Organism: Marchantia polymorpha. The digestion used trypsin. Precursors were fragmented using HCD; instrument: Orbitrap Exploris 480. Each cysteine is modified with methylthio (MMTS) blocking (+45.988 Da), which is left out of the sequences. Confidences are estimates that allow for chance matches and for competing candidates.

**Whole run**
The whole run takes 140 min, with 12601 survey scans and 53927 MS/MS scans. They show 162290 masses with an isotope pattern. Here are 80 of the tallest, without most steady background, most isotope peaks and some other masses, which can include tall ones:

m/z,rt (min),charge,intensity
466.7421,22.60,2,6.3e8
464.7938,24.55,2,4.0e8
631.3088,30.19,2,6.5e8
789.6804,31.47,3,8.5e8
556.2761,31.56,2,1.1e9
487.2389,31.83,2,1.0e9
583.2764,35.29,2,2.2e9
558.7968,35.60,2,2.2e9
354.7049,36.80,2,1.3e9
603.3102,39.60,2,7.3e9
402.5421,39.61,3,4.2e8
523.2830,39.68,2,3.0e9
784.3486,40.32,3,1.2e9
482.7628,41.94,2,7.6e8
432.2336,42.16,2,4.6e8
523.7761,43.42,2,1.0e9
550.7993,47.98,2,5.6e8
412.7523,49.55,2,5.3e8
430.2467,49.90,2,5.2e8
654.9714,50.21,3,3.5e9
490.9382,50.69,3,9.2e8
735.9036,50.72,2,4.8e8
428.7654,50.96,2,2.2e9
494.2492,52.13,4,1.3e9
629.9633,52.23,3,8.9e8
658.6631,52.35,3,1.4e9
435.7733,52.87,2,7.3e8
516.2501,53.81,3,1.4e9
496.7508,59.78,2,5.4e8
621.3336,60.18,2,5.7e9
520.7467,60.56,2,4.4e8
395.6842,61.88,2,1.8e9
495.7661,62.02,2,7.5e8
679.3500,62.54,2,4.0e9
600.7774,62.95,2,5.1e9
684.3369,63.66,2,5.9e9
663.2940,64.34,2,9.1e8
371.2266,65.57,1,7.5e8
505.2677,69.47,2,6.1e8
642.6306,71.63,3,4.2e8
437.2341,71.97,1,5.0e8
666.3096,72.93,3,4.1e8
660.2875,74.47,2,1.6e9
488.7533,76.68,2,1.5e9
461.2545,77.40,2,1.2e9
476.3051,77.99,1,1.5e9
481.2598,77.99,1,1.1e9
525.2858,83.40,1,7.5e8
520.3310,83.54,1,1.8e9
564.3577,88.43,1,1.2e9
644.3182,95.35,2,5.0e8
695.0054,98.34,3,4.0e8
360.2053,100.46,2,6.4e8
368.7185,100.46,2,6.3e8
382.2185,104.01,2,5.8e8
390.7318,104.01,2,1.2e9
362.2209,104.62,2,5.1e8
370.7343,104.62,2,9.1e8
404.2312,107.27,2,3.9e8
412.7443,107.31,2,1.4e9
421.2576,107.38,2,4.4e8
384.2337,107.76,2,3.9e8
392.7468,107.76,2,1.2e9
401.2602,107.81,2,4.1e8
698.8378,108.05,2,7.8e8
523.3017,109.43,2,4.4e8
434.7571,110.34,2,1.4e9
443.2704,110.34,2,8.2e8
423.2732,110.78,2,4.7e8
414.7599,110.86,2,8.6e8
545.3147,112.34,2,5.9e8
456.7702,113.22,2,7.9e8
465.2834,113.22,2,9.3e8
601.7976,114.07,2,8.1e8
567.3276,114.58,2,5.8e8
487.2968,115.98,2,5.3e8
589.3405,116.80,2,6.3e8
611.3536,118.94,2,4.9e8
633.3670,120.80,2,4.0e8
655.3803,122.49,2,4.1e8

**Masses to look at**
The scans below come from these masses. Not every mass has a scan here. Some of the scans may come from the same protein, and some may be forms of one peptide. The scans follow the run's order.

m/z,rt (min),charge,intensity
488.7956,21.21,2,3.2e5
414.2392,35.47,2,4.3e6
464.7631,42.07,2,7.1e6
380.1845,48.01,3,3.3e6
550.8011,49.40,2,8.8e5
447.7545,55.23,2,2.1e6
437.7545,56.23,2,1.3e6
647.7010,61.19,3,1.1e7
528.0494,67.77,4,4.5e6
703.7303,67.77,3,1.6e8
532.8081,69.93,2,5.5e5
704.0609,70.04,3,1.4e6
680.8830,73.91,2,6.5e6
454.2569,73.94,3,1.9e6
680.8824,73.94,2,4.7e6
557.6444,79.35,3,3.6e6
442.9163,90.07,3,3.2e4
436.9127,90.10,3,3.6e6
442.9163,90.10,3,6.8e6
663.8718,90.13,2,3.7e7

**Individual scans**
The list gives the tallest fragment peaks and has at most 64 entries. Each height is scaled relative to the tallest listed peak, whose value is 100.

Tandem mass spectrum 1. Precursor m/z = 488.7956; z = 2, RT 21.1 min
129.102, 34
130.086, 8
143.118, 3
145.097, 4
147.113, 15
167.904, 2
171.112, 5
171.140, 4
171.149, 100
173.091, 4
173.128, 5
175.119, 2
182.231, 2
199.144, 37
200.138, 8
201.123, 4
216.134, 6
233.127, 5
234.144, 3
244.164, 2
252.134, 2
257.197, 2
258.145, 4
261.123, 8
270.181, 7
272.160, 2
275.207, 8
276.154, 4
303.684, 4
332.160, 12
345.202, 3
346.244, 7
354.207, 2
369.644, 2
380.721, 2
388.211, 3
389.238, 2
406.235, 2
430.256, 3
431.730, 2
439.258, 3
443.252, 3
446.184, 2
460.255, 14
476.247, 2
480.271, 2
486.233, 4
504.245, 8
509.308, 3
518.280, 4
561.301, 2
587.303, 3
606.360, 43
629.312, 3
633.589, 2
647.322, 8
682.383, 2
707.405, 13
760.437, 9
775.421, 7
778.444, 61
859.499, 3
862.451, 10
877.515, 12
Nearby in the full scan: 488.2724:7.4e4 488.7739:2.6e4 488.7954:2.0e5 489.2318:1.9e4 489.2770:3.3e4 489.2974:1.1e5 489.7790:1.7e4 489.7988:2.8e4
Best hit: VVATPYAKK - 99%
Fragment matches:
129.102,y1-H2O
130.086,y1-NH3
143.118,internal VA-CO
145.097,internal AT-CO
147.113,y1
171.112,internal VA
171.149,a2
173.091,internal AT
199.144,b2
200.138,internal AK
233.127,internal PY-CO
257.197,y2-H2O
261.123,internal PY
270.181,b3
272.160,internal VAT
275.207,y2
303.684,y5++
332.160,internal PYA
345.202,y6-H2O++
346.244,y3
354.207,y6++
380.721,y7-H2O++
430.256,y8-H2O++
439.258,y8++
460.255,internal PYAK
509.308,y4
606.360,y5
707.405,y6
760.437,y7-H2O
778.444,y7
859.499,y8-H2O
877.515,y8
Probably mixed in: LSKEEIEK [z=2] - b2 201.123, y2 276.154, y3 389.238, y4 518.280, b5 587.303, y5 647.322, y6 775.421, y7 862.451

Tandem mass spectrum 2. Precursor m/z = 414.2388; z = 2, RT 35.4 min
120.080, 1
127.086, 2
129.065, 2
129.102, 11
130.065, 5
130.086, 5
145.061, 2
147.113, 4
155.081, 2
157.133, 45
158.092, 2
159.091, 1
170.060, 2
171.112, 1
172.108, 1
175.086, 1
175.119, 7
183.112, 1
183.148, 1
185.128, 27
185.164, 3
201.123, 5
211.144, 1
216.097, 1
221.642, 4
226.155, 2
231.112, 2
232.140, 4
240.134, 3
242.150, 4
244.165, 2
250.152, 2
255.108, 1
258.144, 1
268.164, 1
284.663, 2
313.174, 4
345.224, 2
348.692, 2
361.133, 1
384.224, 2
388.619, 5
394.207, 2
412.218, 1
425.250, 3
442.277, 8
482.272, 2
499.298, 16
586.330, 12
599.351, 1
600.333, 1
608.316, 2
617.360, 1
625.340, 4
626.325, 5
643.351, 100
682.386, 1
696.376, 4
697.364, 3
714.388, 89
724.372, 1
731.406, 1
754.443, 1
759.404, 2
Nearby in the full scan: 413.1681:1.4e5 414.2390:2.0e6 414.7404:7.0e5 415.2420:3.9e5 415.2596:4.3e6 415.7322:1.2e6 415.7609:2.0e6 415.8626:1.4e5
Best hit: IAGSGPLGR - 99%
Fragment matches:
127.086,internal GP-CO
129.065,internal AG
145.061,internal GS
155.081,internal GP
157.133,a2
158.092,y1-NH3
171.112,internal LG
175.119,y1
183.148,internal PL-CO
185.128,b2
211.144,internal PL
216.097,internal AGS
221.642,y4++
232.140,y2
242.150,b3
250.152,y5++
268.164,internal GPL
284.663,y6-H2O++
313.174,y7-H2O++
345.224,y3
348.692,y8-H2O++
425.250,y4-NH3
442.277,y4
482.272,y5-NH3
499.298,y5
586.330,y6
625.340,y7-H2O
626.325,y7-NH3
643.351,y7
696.376,y8-H2O
697.364,y8-NH3
714.388,y8

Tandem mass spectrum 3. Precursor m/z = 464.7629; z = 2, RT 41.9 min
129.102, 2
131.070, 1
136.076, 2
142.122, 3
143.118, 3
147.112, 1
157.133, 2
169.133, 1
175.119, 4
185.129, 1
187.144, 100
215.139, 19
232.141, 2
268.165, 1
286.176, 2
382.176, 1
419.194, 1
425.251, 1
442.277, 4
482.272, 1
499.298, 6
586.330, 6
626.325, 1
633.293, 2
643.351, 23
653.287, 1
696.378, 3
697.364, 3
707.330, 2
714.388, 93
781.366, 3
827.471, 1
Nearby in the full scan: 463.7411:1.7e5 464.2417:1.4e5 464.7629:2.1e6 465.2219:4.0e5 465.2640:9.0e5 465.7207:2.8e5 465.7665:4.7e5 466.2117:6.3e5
Relative to scan 2, the neutral mass is about 101.05 Da heavier. Shared peaks include that scan's y1, y2, y4, y5, y6, y7 and y8. Moved by the same mass: scan 2's b2 to 286.176 (b3 here).
Best hit: TIAGSGPLGR - 99%
Fragment matches:
157.133,internal IA-CO
175.119,y1
185.129,internal IA
187.144,a2
215.139,b2
232.141,y2
268.165,b3-H2O
286.176,b3
425.251,y4-NH3
442.277,y4
482.272,y5-NH3
499.298,y5
586.330,y6
626.325,y7-NH3
643.351,y7
696.378,y8-H2O
697.364,y8-NH3
714.388,y8
827.471,y9

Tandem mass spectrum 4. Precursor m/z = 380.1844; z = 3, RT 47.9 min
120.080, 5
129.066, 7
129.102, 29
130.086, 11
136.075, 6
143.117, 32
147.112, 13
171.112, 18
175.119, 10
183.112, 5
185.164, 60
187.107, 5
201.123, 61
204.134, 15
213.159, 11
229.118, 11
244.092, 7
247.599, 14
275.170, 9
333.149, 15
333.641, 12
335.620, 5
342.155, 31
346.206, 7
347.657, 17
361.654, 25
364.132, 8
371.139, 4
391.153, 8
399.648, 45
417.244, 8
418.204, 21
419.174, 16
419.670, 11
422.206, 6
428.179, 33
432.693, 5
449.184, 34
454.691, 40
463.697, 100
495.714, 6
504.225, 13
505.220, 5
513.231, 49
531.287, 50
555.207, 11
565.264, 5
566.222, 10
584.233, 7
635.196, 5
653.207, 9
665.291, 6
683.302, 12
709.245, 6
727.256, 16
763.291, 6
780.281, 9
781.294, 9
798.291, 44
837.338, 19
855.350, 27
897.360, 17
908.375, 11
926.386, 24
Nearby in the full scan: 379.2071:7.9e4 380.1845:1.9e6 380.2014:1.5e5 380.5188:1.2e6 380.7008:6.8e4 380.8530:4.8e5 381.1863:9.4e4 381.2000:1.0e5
Best hit: IVAGDVEAAAGK and a calcium ion in place of two protons (+37.947 Da), position not fixed by the fragments - 90%
Fragment matches:
129.066,internal AG
129.102,y1-H2O
130.086,y1-NH3
143.117,internal VA-CO
147.112,y1
171.112,internal VA
185.164,a2
187.107,y2-NH3
204.134,y2
213.159,b2
244.092,internal AGD
275.170,y3
333.149,y7-H2O++
333.641,y7-NH3++
342.155,y7++
346.206,y4
391.153,y8-NH3++
417.244,y5
419.174,y9-H2O++
419.670,y9-NH3++
428.179,y9++
454.691,y10-H2O++
463.697,y10++
504.225,y11-H2O++
513.231,y11++
566.222,y6-H2O
584.233,y6
665.291,y7-H2O
683.302,y7
837.338,y9-H2O
855.350,y9
908.375,y10-H2O
926.386,y10

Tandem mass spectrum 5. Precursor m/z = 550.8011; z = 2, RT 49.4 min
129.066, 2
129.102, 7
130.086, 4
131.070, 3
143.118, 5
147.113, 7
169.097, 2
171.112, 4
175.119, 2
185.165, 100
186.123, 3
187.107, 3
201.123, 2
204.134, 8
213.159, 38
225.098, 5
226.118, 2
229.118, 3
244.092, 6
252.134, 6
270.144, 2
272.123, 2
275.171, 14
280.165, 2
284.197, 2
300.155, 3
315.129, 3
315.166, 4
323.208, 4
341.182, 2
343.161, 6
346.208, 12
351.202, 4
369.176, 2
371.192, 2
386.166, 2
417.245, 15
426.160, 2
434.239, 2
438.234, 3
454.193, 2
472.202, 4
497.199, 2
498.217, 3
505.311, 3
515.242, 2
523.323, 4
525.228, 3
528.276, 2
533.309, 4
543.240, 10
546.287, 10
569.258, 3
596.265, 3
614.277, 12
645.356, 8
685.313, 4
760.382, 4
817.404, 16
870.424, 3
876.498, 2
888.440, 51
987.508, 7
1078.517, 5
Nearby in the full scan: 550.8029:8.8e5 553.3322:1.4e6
Against scan 4, the neutral mass is about 37.94 Da lighter. The peaks in common include scan 4's b2, y1, y2, y3, y4 and y5. Moved by the same mass: that scan's y6 to 546.287, y7 to 645.356, y9 to 817.404, y10 to 888.440.
Best hit: IVAGDVEAAAGK - 99%
Fragment matches:
129.066,internal AG
129.102,y1-H2O
130.086,y1-NH3
143.118,internal VA-CO
147.113,y1
171.112,internal VA
185.165,a2
186.123,y2-H2O
187.107,y2-NH3
201.123,internal VE-CO
204.134,y2
213.159,b2
229.118,internal VE
244.092,internal AGD
272.123,internal GDV
275.171,y3
284.197,b3
300.155,internal VEA
323.208,b4-H2O
343.161,internal VAGD
346.208,y4
371.192,internal VEAA
417.245,y5
438.234,b5-H2O
528.276,y6-H2O
546.287,y6
645.356,y7
760.382,y8
817.404,y9
870.424,y10-H2O
888.440,y10
987.508,y11

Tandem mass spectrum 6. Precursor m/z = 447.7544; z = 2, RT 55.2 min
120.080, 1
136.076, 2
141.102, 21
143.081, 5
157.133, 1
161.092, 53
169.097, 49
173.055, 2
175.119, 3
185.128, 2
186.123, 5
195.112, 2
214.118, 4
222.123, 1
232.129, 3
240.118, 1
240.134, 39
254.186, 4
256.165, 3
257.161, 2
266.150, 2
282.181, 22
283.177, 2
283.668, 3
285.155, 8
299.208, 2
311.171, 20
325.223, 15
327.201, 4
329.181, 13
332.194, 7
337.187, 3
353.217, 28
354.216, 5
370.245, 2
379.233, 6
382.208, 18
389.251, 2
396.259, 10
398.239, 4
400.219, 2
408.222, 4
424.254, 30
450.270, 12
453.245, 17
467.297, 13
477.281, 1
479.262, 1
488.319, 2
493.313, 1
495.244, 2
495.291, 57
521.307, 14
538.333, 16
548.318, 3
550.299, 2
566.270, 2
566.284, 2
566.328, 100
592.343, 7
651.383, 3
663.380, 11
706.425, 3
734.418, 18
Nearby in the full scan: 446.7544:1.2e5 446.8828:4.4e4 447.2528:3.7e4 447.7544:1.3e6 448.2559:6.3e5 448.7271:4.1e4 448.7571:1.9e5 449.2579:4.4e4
Best hit: APAIAAAPAAA - 99%
Fragment matches:
141.102,a2
143.081,y2-H2O
157.133,internal AI-CO
161.092,y2
169.097,b2
185.128,internal AI
214.118,y3-H2O
222.123,b3-H2O
232.129,y3
240.134,b3
256.165,internal AIA
282.181,internal PAI
311.171,y4-H2O
325.223,a4
327.201,internal AIAA
329.181,y4
353.217,b4
396.259,a5
400.219,y5
424.254,b5
467.297,a6
477.281,b6-H2O
495.291,b6
538.333,a7
548.318,b7-H2O
566.328,b7
663.380,b8
706.425,a9
734.418,b9

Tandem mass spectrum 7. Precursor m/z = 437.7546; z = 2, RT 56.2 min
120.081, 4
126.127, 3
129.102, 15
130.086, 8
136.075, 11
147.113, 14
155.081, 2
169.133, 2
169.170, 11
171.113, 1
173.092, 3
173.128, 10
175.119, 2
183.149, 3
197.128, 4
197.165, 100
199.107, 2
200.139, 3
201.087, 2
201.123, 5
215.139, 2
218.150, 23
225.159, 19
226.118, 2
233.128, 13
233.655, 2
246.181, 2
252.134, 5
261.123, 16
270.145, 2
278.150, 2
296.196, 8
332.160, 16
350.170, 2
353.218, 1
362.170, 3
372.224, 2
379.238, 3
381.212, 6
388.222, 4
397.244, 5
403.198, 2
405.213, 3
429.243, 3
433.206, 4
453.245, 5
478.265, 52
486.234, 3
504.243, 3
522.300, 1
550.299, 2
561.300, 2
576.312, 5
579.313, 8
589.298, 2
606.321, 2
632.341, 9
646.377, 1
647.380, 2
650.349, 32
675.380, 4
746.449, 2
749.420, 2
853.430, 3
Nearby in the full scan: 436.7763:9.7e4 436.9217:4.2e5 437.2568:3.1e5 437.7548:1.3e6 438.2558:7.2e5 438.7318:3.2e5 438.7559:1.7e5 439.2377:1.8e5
Best hit: [Delta:H(2)C(2)]-VVATPYAK - 90%
Fragment matches:
129.102,y1-H2O
130.086,y1-NH3
136.075,imm(Y)
147.113,y1
155.081,internal AT-H2O
171.113,internal VA
173.092,internal AT
197.165,a2
199.107,internal TP
200.139,y2-H2O
201.123,y2-NH3
218.150,y2
225.159,b2
233.128,internal PY-CO
252.134,internal ATP-H2O
261.123,internal PY
270.145,internal ATP
296.196,b3
332.160,internal PYA
362.170,internal TPY
381.212,y3
397.244,b4
429.243,precursor-NH3++
433.206,internal ATPY
478.265,y4
561.300,y5-H2O
579.313,y5
632.341,y6-H2O
650.349,y6
749.420,y7

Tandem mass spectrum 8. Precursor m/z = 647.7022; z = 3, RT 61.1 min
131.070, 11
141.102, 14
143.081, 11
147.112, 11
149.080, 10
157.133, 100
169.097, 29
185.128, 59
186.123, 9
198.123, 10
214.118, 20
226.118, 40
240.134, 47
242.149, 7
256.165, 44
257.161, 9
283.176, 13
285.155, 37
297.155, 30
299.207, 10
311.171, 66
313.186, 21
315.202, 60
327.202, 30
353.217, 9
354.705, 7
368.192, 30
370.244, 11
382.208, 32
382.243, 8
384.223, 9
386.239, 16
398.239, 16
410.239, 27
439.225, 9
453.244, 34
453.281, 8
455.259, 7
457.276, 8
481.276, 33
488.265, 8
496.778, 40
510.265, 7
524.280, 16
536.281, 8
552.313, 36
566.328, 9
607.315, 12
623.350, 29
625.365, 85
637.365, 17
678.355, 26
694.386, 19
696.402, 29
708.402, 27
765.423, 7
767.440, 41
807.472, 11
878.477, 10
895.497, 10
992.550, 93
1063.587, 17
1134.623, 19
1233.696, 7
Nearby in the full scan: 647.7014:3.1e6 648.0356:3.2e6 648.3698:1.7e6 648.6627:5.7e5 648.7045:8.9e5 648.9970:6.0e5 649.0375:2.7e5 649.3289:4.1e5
Best hit: AIAAAPAAAVAAPQAAPAAAPAK - 99%
Fragment matches:
141.102,internal AP-CO
143.081,internal AA
147.112,y1
157.133,a2
169.097,internal AP
185.128,b2
198.123,internal PQ-CO
214.118,internal AAA
226.118,internal PQ
240.134,internal AAP
242.149,internal AAV
256.165,b3
297.155,internal APQ
299.207,a4
311.171,internal AAAP
313.186,y7++
315.202,y3
327.202,b4
368.192,internal AAPQ
370.244,a5
384.223,y9++
386.239,y4
398.239,b5
410.239,internal PAAAV
457.276,y5
481.276,internal PAAAVA
488.265,y11-NH3++
496.778,y11++
536.281,internal PQAAPA
566.328,b7
625.365,y7
637.365,b8
696.402,y8
708.402,b9
767.440,y9
807.472,b10
878.477,y10-NH3
895.497,y10
992.550,y11
1063.587,y12
1134.623,y13
1233.696,y14

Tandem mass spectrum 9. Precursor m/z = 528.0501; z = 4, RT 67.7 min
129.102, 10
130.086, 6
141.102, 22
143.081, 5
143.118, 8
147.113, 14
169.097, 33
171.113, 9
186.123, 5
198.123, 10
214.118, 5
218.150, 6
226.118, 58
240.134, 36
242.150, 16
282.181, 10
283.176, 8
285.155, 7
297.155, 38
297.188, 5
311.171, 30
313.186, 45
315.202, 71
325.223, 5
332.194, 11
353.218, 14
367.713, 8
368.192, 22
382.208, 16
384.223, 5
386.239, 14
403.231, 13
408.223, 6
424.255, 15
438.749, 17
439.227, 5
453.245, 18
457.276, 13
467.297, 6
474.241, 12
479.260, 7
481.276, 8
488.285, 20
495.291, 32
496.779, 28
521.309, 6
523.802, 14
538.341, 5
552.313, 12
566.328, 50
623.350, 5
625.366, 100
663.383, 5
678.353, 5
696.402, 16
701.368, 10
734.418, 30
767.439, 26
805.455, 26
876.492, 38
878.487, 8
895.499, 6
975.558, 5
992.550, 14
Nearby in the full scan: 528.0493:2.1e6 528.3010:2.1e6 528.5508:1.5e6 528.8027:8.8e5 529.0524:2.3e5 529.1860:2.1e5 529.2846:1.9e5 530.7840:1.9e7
Relative to scan 8, the neutral mass is about 168.09 Da heavier. Recurring here: that scan's y7, y7++, y8, y9, y9++, y10, y11 and y11++. Moved by the same mass: that scan's b2 to 353.218 (b4 here), b3 to 424.255 (b5 here), b4 to 495.291 (b6 here), b5 to 566.328 (b7 here), b7 to 734.418 (b9 here).
Best hit: APAIAAAPAAAVAAPQAAPAAAPAK - 95%; PAAIAAAPAAAVAAPQAAPAAAPAK - 5%
The peaks leave doubt about the order of one residue pair.
Fragment matches, assuming the first:
129.102,y1-H2O
130.086,y1-NH3
141.102,a2
143.081,internal AA
143.118,internal AV-CO
147.113,y1
169.097,b2
171.113,internal AV
198.123,internal PQ-CO
214.118,internal AAA
218.150,y2
226.118,internal PQ
240.134,b3
242.150,internal AAV
282.181,internal PAI
297.155,internal APQ
311.171,internal AAAP
313.186,y7++
315.202,y3
325.223,a4
353.218,b4
368.192,internal AAPQ
384.223,y9++
386.239,y4
408.223,internal PAAAP
424.255,b5
457.276,y5
467.297,a6
479.260,internal PAAAPA
481.276,internal PAAAVA
495.291,b6
496.779,y11++
566.328,b7
625.366,y7
663.383,b8
696.402,y8
734.418,b9
767.439,y9
805.455,b10
876.492,b11
895.499,y10
975.558,b12
992.550,y11

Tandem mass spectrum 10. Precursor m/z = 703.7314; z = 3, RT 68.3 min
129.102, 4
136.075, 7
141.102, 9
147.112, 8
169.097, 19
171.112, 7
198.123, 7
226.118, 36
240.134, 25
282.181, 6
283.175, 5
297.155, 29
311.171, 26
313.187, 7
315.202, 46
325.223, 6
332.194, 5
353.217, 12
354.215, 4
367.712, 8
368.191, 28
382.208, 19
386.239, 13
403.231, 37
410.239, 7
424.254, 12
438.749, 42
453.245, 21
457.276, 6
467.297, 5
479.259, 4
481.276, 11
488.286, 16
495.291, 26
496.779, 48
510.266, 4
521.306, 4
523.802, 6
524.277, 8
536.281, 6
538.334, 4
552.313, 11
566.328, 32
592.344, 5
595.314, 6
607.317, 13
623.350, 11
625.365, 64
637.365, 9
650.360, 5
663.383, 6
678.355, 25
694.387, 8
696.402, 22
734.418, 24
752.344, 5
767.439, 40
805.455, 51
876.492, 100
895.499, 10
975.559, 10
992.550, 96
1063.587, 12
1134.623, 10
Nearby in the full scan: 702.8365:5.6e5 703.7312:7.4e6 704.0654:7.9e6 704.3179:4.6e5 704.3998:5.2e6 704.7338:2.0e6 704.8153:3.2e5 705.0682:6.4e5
The same neutral mass as scan 9, at another charge. Shared peaks include scan 9's y5, y7, y7++, y8, y9, y10, y11 and y11++.
Best hit: APAIAAAPAAAVAAPQAAPAAAPAK - 98%
Fragment matches:
129.102,y1-H2O
141.102,a2
147.112,y1
169.097,b2
171.112,internal AV
198.123,internal PQ-CO
226.118,internal PQ
240.134,b3
282.181,internal PAI
297.155,internal APQ
311.171,internal AAAP
313.187,y7++
315.202,y3
325.223,a4
353.217,b4
368.191,internal AAPQ
386.239,y4
410.239,internal PAAAV
424.254,b5
457.276,y5
467.297,a6
479.259,internal PAAAPA
481.276,internal PAAAVA
495.291,b6
496.779,y11++
536.281,internal PQAAPA
538.334,a7
566.328,b7
625.365,y7
663.383,b8
696.402,y8
734.418,b9
767.439,y9
805.455,b10
876.492,b11
895.499,y10
975.559,b12
992.550,y11
1063.587,y12
1134.623,y13

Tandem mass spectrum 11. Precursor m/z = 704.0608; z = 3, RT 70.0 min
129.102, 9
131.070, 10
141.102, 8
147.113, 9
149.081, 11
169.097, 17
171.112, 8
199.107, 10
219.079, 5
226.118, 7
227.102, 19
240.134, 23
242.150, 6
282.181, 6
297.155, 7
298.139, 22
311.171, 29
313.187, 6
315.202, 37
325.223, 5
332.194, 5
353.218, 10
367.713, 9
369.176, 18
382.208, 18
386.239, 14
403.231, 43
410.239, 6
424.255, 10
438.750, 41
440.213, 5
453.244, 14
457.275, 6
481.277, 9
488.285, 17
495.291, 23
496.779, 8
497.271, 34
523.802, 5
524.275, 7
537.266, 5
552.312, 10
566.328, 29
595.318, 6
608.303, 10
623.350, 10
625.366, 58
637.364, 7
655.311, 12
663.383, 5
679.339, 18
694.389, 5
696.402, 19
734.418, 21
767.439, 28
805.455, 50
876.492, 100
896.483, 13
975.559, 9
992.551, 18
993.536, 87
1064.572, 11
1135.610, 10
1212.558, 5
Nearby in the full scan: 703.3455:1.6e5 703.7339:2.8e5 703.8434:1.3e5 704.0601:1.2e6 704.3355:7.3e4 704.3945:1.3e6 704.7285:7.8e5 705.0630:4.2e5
Compared with scan 10, this peptide measures about 0.99 Da heavier. Recurring here: that scan's y1, y3, y4, y5, y7, y7++, y8 and y9. Moved by the same mass, divided by the ion's charge: that scan's y10 to 896.483, y11 to 993.536, y11++ to 497.271, y12 to 1064.572, y13 to 1135.610.
Best hit: APAIAAAPAAAVAAPQ[Deamidated]AAPAAAPAK - 95%
Fragment matches:
129.102,y1-H2O
141.102,a2
147.113,y1
169.097,b2
171.112,internal AV
199.107,internal PQ[Deamidated]-CO
227.102,internal PQ[Deamidated]
240.134,b3
242.150,internal AAV
282.181,internal PAI
298.139,internal APQ[Deamidated]
311.171,internal AAAP
313.187,y7++
315.202,y3
325.223,a4
353.218,b4
369.176,internal AAPQ[Deamidated]
386.239,y4
410.239,internal PAAAV
424.255,b5
457.275,y5
481.277,internal PAAAVA
495.291,b6
497.271,y11++
524.275,y12-NH3++
537.266,internal PQ[Deamidated]AAPA
566.328,b7
625.366,y7
663.383,b8
696.402,y8
734.418,b9
767.439,y9
805.455,b10
876.492,b11
896.483,y10
975.559,b12
993.536,y11
1064.572,y12
1135.610,y13

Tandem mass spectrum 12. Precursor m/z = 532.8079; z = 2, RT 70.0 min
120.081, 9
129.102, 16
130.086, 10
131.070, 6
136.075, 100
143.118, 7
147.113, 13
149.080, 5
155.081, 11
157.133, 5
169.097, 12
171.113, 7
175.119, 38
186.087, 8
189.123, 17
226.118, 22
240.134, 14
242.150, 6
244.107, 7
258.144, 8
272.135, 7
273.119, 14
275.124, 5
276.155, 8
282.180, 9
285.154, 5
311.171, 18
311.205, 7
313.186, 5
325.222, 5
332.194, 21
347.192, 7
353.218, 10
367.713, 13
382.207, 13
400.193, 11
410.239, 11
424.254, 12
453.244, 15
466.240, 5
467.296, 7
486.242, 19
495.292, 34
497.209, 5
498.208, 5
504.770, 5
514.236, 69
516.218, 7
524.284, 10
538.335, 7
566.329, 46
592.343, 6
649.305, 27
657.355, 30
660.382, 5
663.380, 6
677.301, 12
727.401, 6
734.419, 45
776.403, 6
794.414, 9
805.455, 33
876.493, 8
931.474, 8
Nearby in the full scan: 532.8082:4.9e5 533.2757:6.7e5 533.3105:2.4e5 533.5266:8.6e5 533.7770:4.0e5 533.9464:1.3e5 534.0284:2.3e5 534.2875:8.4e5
Compared with scan 6, the neutral mass is about 170.11 Da heavier. The peaks in common include that scan's b2, b3, b4, b5, b6, b7, b8 and b9.
Best hit: APAIAAAPAAAVA - 99%
Fragment matches:
169.097,b2
171.113,y2-H2O
189.123,y2
240.134,b3
242.150,y3-H2O
282.180,internal PAI
311.171,internal AAAP
313.186,y4-H2O
325.222,a4
353.218,b4
410.239,internal PAAAV
424.254,b5
467.296,a6
495.292,b6
538.335,a7
566.329,b7
663.380,b8
734.419,b9
805.455,b10
876.493,b11

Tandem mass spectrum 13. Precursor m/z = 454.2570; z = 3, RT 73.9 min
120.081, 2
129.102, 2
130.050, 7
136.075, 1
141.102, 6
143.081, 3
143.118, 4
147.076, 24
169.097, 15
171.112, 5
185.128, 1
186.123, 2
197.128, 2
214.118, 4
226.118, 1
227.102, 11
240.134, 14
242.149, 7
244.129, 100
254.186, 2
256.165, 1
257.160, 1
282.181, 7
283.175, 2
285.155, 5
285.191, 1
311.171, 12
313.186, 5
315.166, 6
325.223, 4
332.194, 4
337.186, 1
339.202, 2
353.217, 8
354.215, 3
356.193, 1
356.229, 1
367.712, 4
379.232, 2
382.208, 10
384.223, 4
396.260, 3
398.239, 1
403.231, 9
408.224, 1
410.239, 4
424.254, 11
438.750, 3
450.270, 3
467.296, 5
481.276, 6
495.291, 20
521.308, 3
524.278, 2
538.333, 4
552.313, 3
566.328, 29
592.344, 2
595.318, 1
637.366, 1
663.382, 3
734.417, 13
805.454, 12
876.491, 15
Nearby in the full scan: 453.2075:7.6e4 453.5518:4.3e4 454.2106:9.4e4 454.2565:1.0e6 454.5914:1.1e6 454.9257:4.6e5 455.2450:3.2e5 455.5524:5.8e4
Compared with scan 12, this peptide measures about 296.15 Da heavier. Recurring here: that scan's b4, b5, b6, b7, b8, b9, b10 and b11.
Best hit: APAIAAAPAAAVAAPQ - 99%
Fragment matches:
130.050,y1-NH3
141.102,a2
143.081,internal AA
143.118,internal AV-CO
147.076,y1
169.097,b2
171.112,internal AV
185.128,internal AI
214.118,internal AAA
226.118,y2-H2O
227.102,y2-NH3
240.134,b3
242.149,internal AAV
244.129,y2
256.165,internal AIA
282.181,internal PAI
311.171,internal AAAP
313.186,internal AAAV
315.166,y3
325.223,a4
339.202,internal VAAP
353.217,b4
396.260,a5
410.239,internal PAAAV
424.254,b5
467.296,a6
481.276,internal PAAAVA
495.291,b6
538.333,a7
566.328,b7
663.382,b8
734.417,b9
805.454,b10
876.491,b11

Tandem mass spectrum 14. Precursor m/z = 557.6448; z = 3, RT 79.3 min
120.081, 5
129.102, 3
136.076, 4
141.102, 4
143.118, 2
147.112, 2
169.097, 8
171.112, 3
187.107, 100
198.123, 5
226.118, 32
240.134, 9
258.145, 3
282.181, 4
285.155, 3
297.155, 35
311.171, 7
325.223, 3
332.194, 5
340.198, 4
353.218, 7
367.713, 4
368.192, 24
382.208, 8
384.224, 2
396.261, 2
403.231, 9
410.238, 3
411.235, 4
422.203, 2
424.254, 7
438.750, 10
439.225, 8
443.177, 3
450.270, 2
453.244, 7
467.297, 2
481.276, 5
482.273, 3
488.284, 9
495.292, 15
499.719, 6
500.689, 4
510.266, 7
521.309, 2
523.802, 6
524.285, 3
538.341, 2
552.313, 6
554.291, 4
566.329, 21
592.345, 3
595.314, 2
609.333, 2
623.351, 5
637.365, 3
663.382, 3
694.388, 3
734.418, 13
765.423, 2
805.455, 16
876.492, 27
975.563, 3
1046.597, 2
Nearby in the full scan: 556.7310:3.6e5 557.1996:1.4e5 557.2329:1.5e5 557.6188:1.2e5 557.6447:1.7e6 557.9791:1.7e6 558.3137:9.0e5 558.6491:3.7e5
Against scan 13, the neutral mass is about 310.16 Da heavier. The peaks in common include scan 13's b4, b5, b6, b7, b8, b9, b10 and b11. Shifted by that mass: scan 13's y2 to 554.291 (y6 here).
Best hit: APAIAAAPAAAVAAPQAAPA - 99%
Fragment matches:
141.102,a2
143.118,internal AV-CO
169.097,b2
171.112,internal AV
187.107,y2
198.123,internal PQ-CO
226.118,internal PQ
240.134,b3
258.145,y3
282.181,internal PAI
297.155,internal APQ
311.171,y4-H2O
325.223,a4
353.218,b4
368.192,internal AAPQ
396.261,a5
410.238,internal PAAAV
424.254,b5
467.297,a6
481.276,internal PAAAVA
495.292,b6
554.291,y6
566.329,b7
663.382,b8
734.418,b9
805.455,b10
876.492,b11
975.563,b12
1046.597,b13

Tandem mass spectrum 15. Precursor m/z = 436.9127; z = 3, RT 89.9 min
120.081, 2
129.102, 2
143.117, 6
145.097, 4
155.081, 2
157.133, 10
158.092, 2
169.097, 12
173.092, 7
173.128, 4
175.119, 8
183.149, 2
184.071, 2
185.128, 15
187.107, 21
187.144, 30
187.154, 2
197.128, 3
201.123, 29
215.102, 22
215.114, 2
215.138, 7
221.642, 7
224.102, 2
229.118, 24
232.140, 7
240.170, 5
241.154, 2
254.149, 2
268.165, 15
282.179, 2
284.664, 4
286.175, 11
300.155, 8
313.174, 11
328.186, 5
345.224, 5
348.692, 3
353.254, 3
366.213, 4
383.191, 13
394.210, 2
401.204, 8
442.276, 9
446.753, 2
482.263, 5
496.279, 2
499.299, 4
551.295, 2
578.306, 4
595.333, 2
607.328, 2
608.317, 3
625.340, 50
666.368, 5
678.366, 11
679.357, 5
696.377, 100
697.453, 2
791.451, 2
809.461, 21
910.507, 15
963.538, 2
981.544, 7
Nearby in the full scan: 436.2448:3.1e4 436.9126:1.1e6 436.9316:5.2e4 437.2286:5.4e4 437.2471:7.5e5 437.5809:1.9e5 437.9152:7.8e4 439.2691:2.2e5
Relative to scan 3, this peptide measures about 380.21 Da heavier. Recurring here: scan 3's y1, y2, y4 and y5.
Best hit: VDLATIAGS[Dehydrated]GPLGR - 90%
Fragment matches:
145.097,internal AT-CO
155.081,internal GP
157.133,internal LA-CO
158.092,y1-NH3
173.092,internal AT
175.119,y1
184.071,internal GS[Dehydrated]G
185.128,internal LA
187.107,a2
187.144,internal TI-CO
197.128,internal TI-H2O
201.123,internal DL-CO
215.102,b2
215.114,y2-NH3
215.138,internal TI
221.642,y4++
224.102,internal S[Dehydrated]GP
229.118,internal DL
232.140,y2
268.165,internal GPL
284.664,y6++
286.175,internal LAT
300.155,internal DLA
313.174,y7++
328.186,b3
345.224,y3
348.692,y8++
401.204,internal DLAT
442.276,y4
446.753,y10-H2O++
482.263,b5-H2O
499.299,y5
551.295,y6-NH3
607.328,y7-H2O
608.317,y7-NH3
625.340,y7
678.366,y8-H2O
679.357,y8-NH3
696.377,y8
791.451,y9-H2O
809.461,y9
910.507,y10
963.538,y11-H2O
981.544,y11

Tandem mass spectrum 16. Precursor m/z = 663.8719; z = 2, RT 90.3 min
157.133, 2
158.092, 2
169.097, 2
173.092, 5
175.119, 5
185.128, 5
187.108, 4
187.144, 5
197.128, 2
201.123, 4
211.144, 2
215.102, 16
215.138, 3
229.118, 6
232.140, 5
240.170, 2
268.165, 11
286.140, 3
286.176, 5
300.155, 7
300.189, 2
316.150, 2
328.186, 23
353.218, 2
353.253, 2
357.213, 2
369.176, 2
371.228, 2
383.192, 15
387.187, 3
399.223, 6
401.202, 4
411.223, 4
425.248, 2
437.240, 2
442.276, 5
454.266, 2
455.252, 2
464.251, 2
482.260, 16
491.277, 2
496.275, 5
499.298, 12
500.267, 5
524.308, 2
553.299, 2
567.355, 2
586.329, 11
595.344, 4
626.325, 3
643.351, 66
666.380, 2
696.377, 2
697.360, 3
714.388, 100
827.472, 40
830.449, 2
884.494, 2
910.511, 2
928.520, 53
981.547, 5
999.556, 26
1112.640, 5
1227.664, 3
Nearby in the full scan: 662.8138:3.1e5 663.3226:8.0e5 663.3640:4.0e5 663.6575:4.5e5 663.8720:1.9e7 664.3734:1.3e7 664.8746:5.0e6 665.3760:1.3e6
Against scan 15, this peptide measures about 18.01 Da heavier. Shared peaks include that scan's b2, b3, y1, y2, y4 and y5. Moved by the same mass: scan 15's y7 to 643.351, y8 to 714.388, y9 to 827.472, y10 to 928.520, y11 to 999.556.
Best hit: VDLATIAGSGPLGR - 99%
Fragment matches:
157.133,internal LA-CO
158.092,y1-NH3
173.092,internal AT
175.119,y1
185.128,internal LA
187.108,a2
187.144,internal TI-CO
197.128,internal TI-H2O
201.123,internal DL-CO
211.144,internal PL
215.102,b2
215.138,internal TI
229.118,internal DL
232.140,y2
268.165,internal GPL
286.176,internal LAT
300.155,internal DLA
300.189,a3
328.186,b3
357.213,internal ATIA
371.228,a4
399.223,b4
401.202,internal DLAT
425.248,y4-NH3
442.276,y4
482.260,b5-H2O
491.277,y11-H2O++
499.298,y5
500.267,b5
586.329,y6
595.344,b6-H2O
626.325,y7-NH3
643.351,y7
666.380,b7-H2O
696.377,y8-H2O
697.360,y8-NH3
714.388,y8
827.472,y9
910.511,y10-H2O
928.520,y10
981.547,y11-H2O
999.556,y11
1112.640,y12
1227.664,y13

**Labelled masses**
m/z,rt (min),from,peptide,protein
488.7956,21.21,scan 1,VVATPYAKK,Dihydrolipoamide acetyltransferase component of pyruvate dehydrogenase complex (A0A176WGC8)
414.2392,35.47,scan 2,IAGSGPLGR,Dihydrolipoamide acetyltransferase component of pyruvate dehydrogenase complex (A0A176WGC8)
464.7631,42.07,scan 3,TIAGSGPLGR,Dihydrolipoamide acetyltransferase component of pyruvate dehydrogenase complex (A0A176WGC8)
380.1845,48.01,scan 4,IVAGDVEAAAGK with a calcium ion in place of two protons (+37.947 Da); the site is not settled,Dihydrolipoamide acetyltransferase component of pyruvate dehydrogenase complex (A0A176WGC8)
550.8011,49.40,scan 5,IVAGDVEAAAGK,Dihydrolipoamide acetyltransferase component of pyruvate dehydrogenase complex (A0A176WGC8)
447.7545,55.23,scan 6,APAIAAAPAAA,Dihydrolipoamide acetyltransferase component of pyruvate dehydrogenase complex (A0A176WGC8)
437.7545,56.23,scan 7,[Delta:H(2)C(2)]-VVATPYAK,Dihydrolipoamide acetyltransferase component of pyruvate dehydrogenase complex (A0A176WGC8)
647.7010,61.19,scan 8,AIAAAPAAAVAAPQAAPAAAPAK,Dihydrolipoamide acetyltransferase component of pyruvate dehydrogenase complex (A0A176WGC8)
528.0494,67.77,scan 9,APAIAAAPAAAVAAPQAAPAAAPAK,Dihydrolipoamide acetyltransferase component of pyruvate dehydrogenase complex (A0A176WGC8)
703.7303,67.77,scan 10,APAIAAAPAAAVAAPQAAPAAAPAK,Dihydrolipoamide acetyltransferase component of pyruvate dehydrogenase complex (A0A176WGC8)
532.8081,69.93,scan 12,APAIAAAPAAAVA,Dihydrolipoamide acetyltransferase component of pyruvate dehydrogenase complex (A0A176WGC8)
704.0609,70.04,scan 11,APAIAAAPAAAVAAPQ[Deamidated]AAPAAAPAK,Dihydrolipoamide acetyltransferase component of pyruvate dehydrogenase complex (A0A176WGC8)
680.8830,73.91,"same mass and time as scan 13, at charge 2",APAIAAAPAAAVAAPQ,Dihydrolipoamide acetyltransferase component of pyruvate dehydrogenase complex (A0A176WGC8)
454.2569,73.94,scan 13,APAIAAAPAAAVAAPQ,Dihydrolipoamide acetyltransferase component of pyruvate dehydrogenase complex (A0A176WGC8)
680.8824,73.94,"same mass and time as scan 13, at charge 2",APAIAAAPAAAVAAPQ,Dihydrolipoamide acetyltransferase component of pyruvate dehydrogenase complex (A0A176WGC8)
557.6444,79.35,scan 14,APAIAAAPAAAVAAPQAAPA,Dihydrolipoamide acetyltransferase component of pyruvate dehydrogenase complex (A0A176WGC8)
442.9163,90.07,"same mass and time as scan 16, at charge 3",VDLATIAGSGPLGR,Dihydrolipoamide acetyltransferase component of pyruvate dehydrogenase complex (A0A176WGC8)
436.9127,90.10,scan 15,VDLATIAGS[Dehydrated]GPLGR,Dihydrolipoamide acetyltransferase component of pyruvate dehydrogenase complex (A0A176WGC8)
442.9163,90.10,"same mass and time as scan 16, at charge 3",VDLATIAGSGPLGR,Dihydrolipoamide acetyltransferase component of pyruvate dehydrogenase complex (A0A176WGC8)
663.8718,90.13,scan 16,VDLATIAGSGPLGR,Dihydrolipoamide acetyltransferase component of pyruvate dehydrogenase complex (A0A176WGC8)

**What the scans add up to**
- Scans 1, 2, 3, 4, 5, 6, 7, 8, 9, 10, 11, 12, 13, 14, 15 and 16: 12 peptides of Dihydrolipoamide acetyltransferase component of pyruvate dehydrogenase complex (AXG93_2190s1000, A0A176WGC8). These scans cover residues 214-222 and 229-279 of its 514 residues.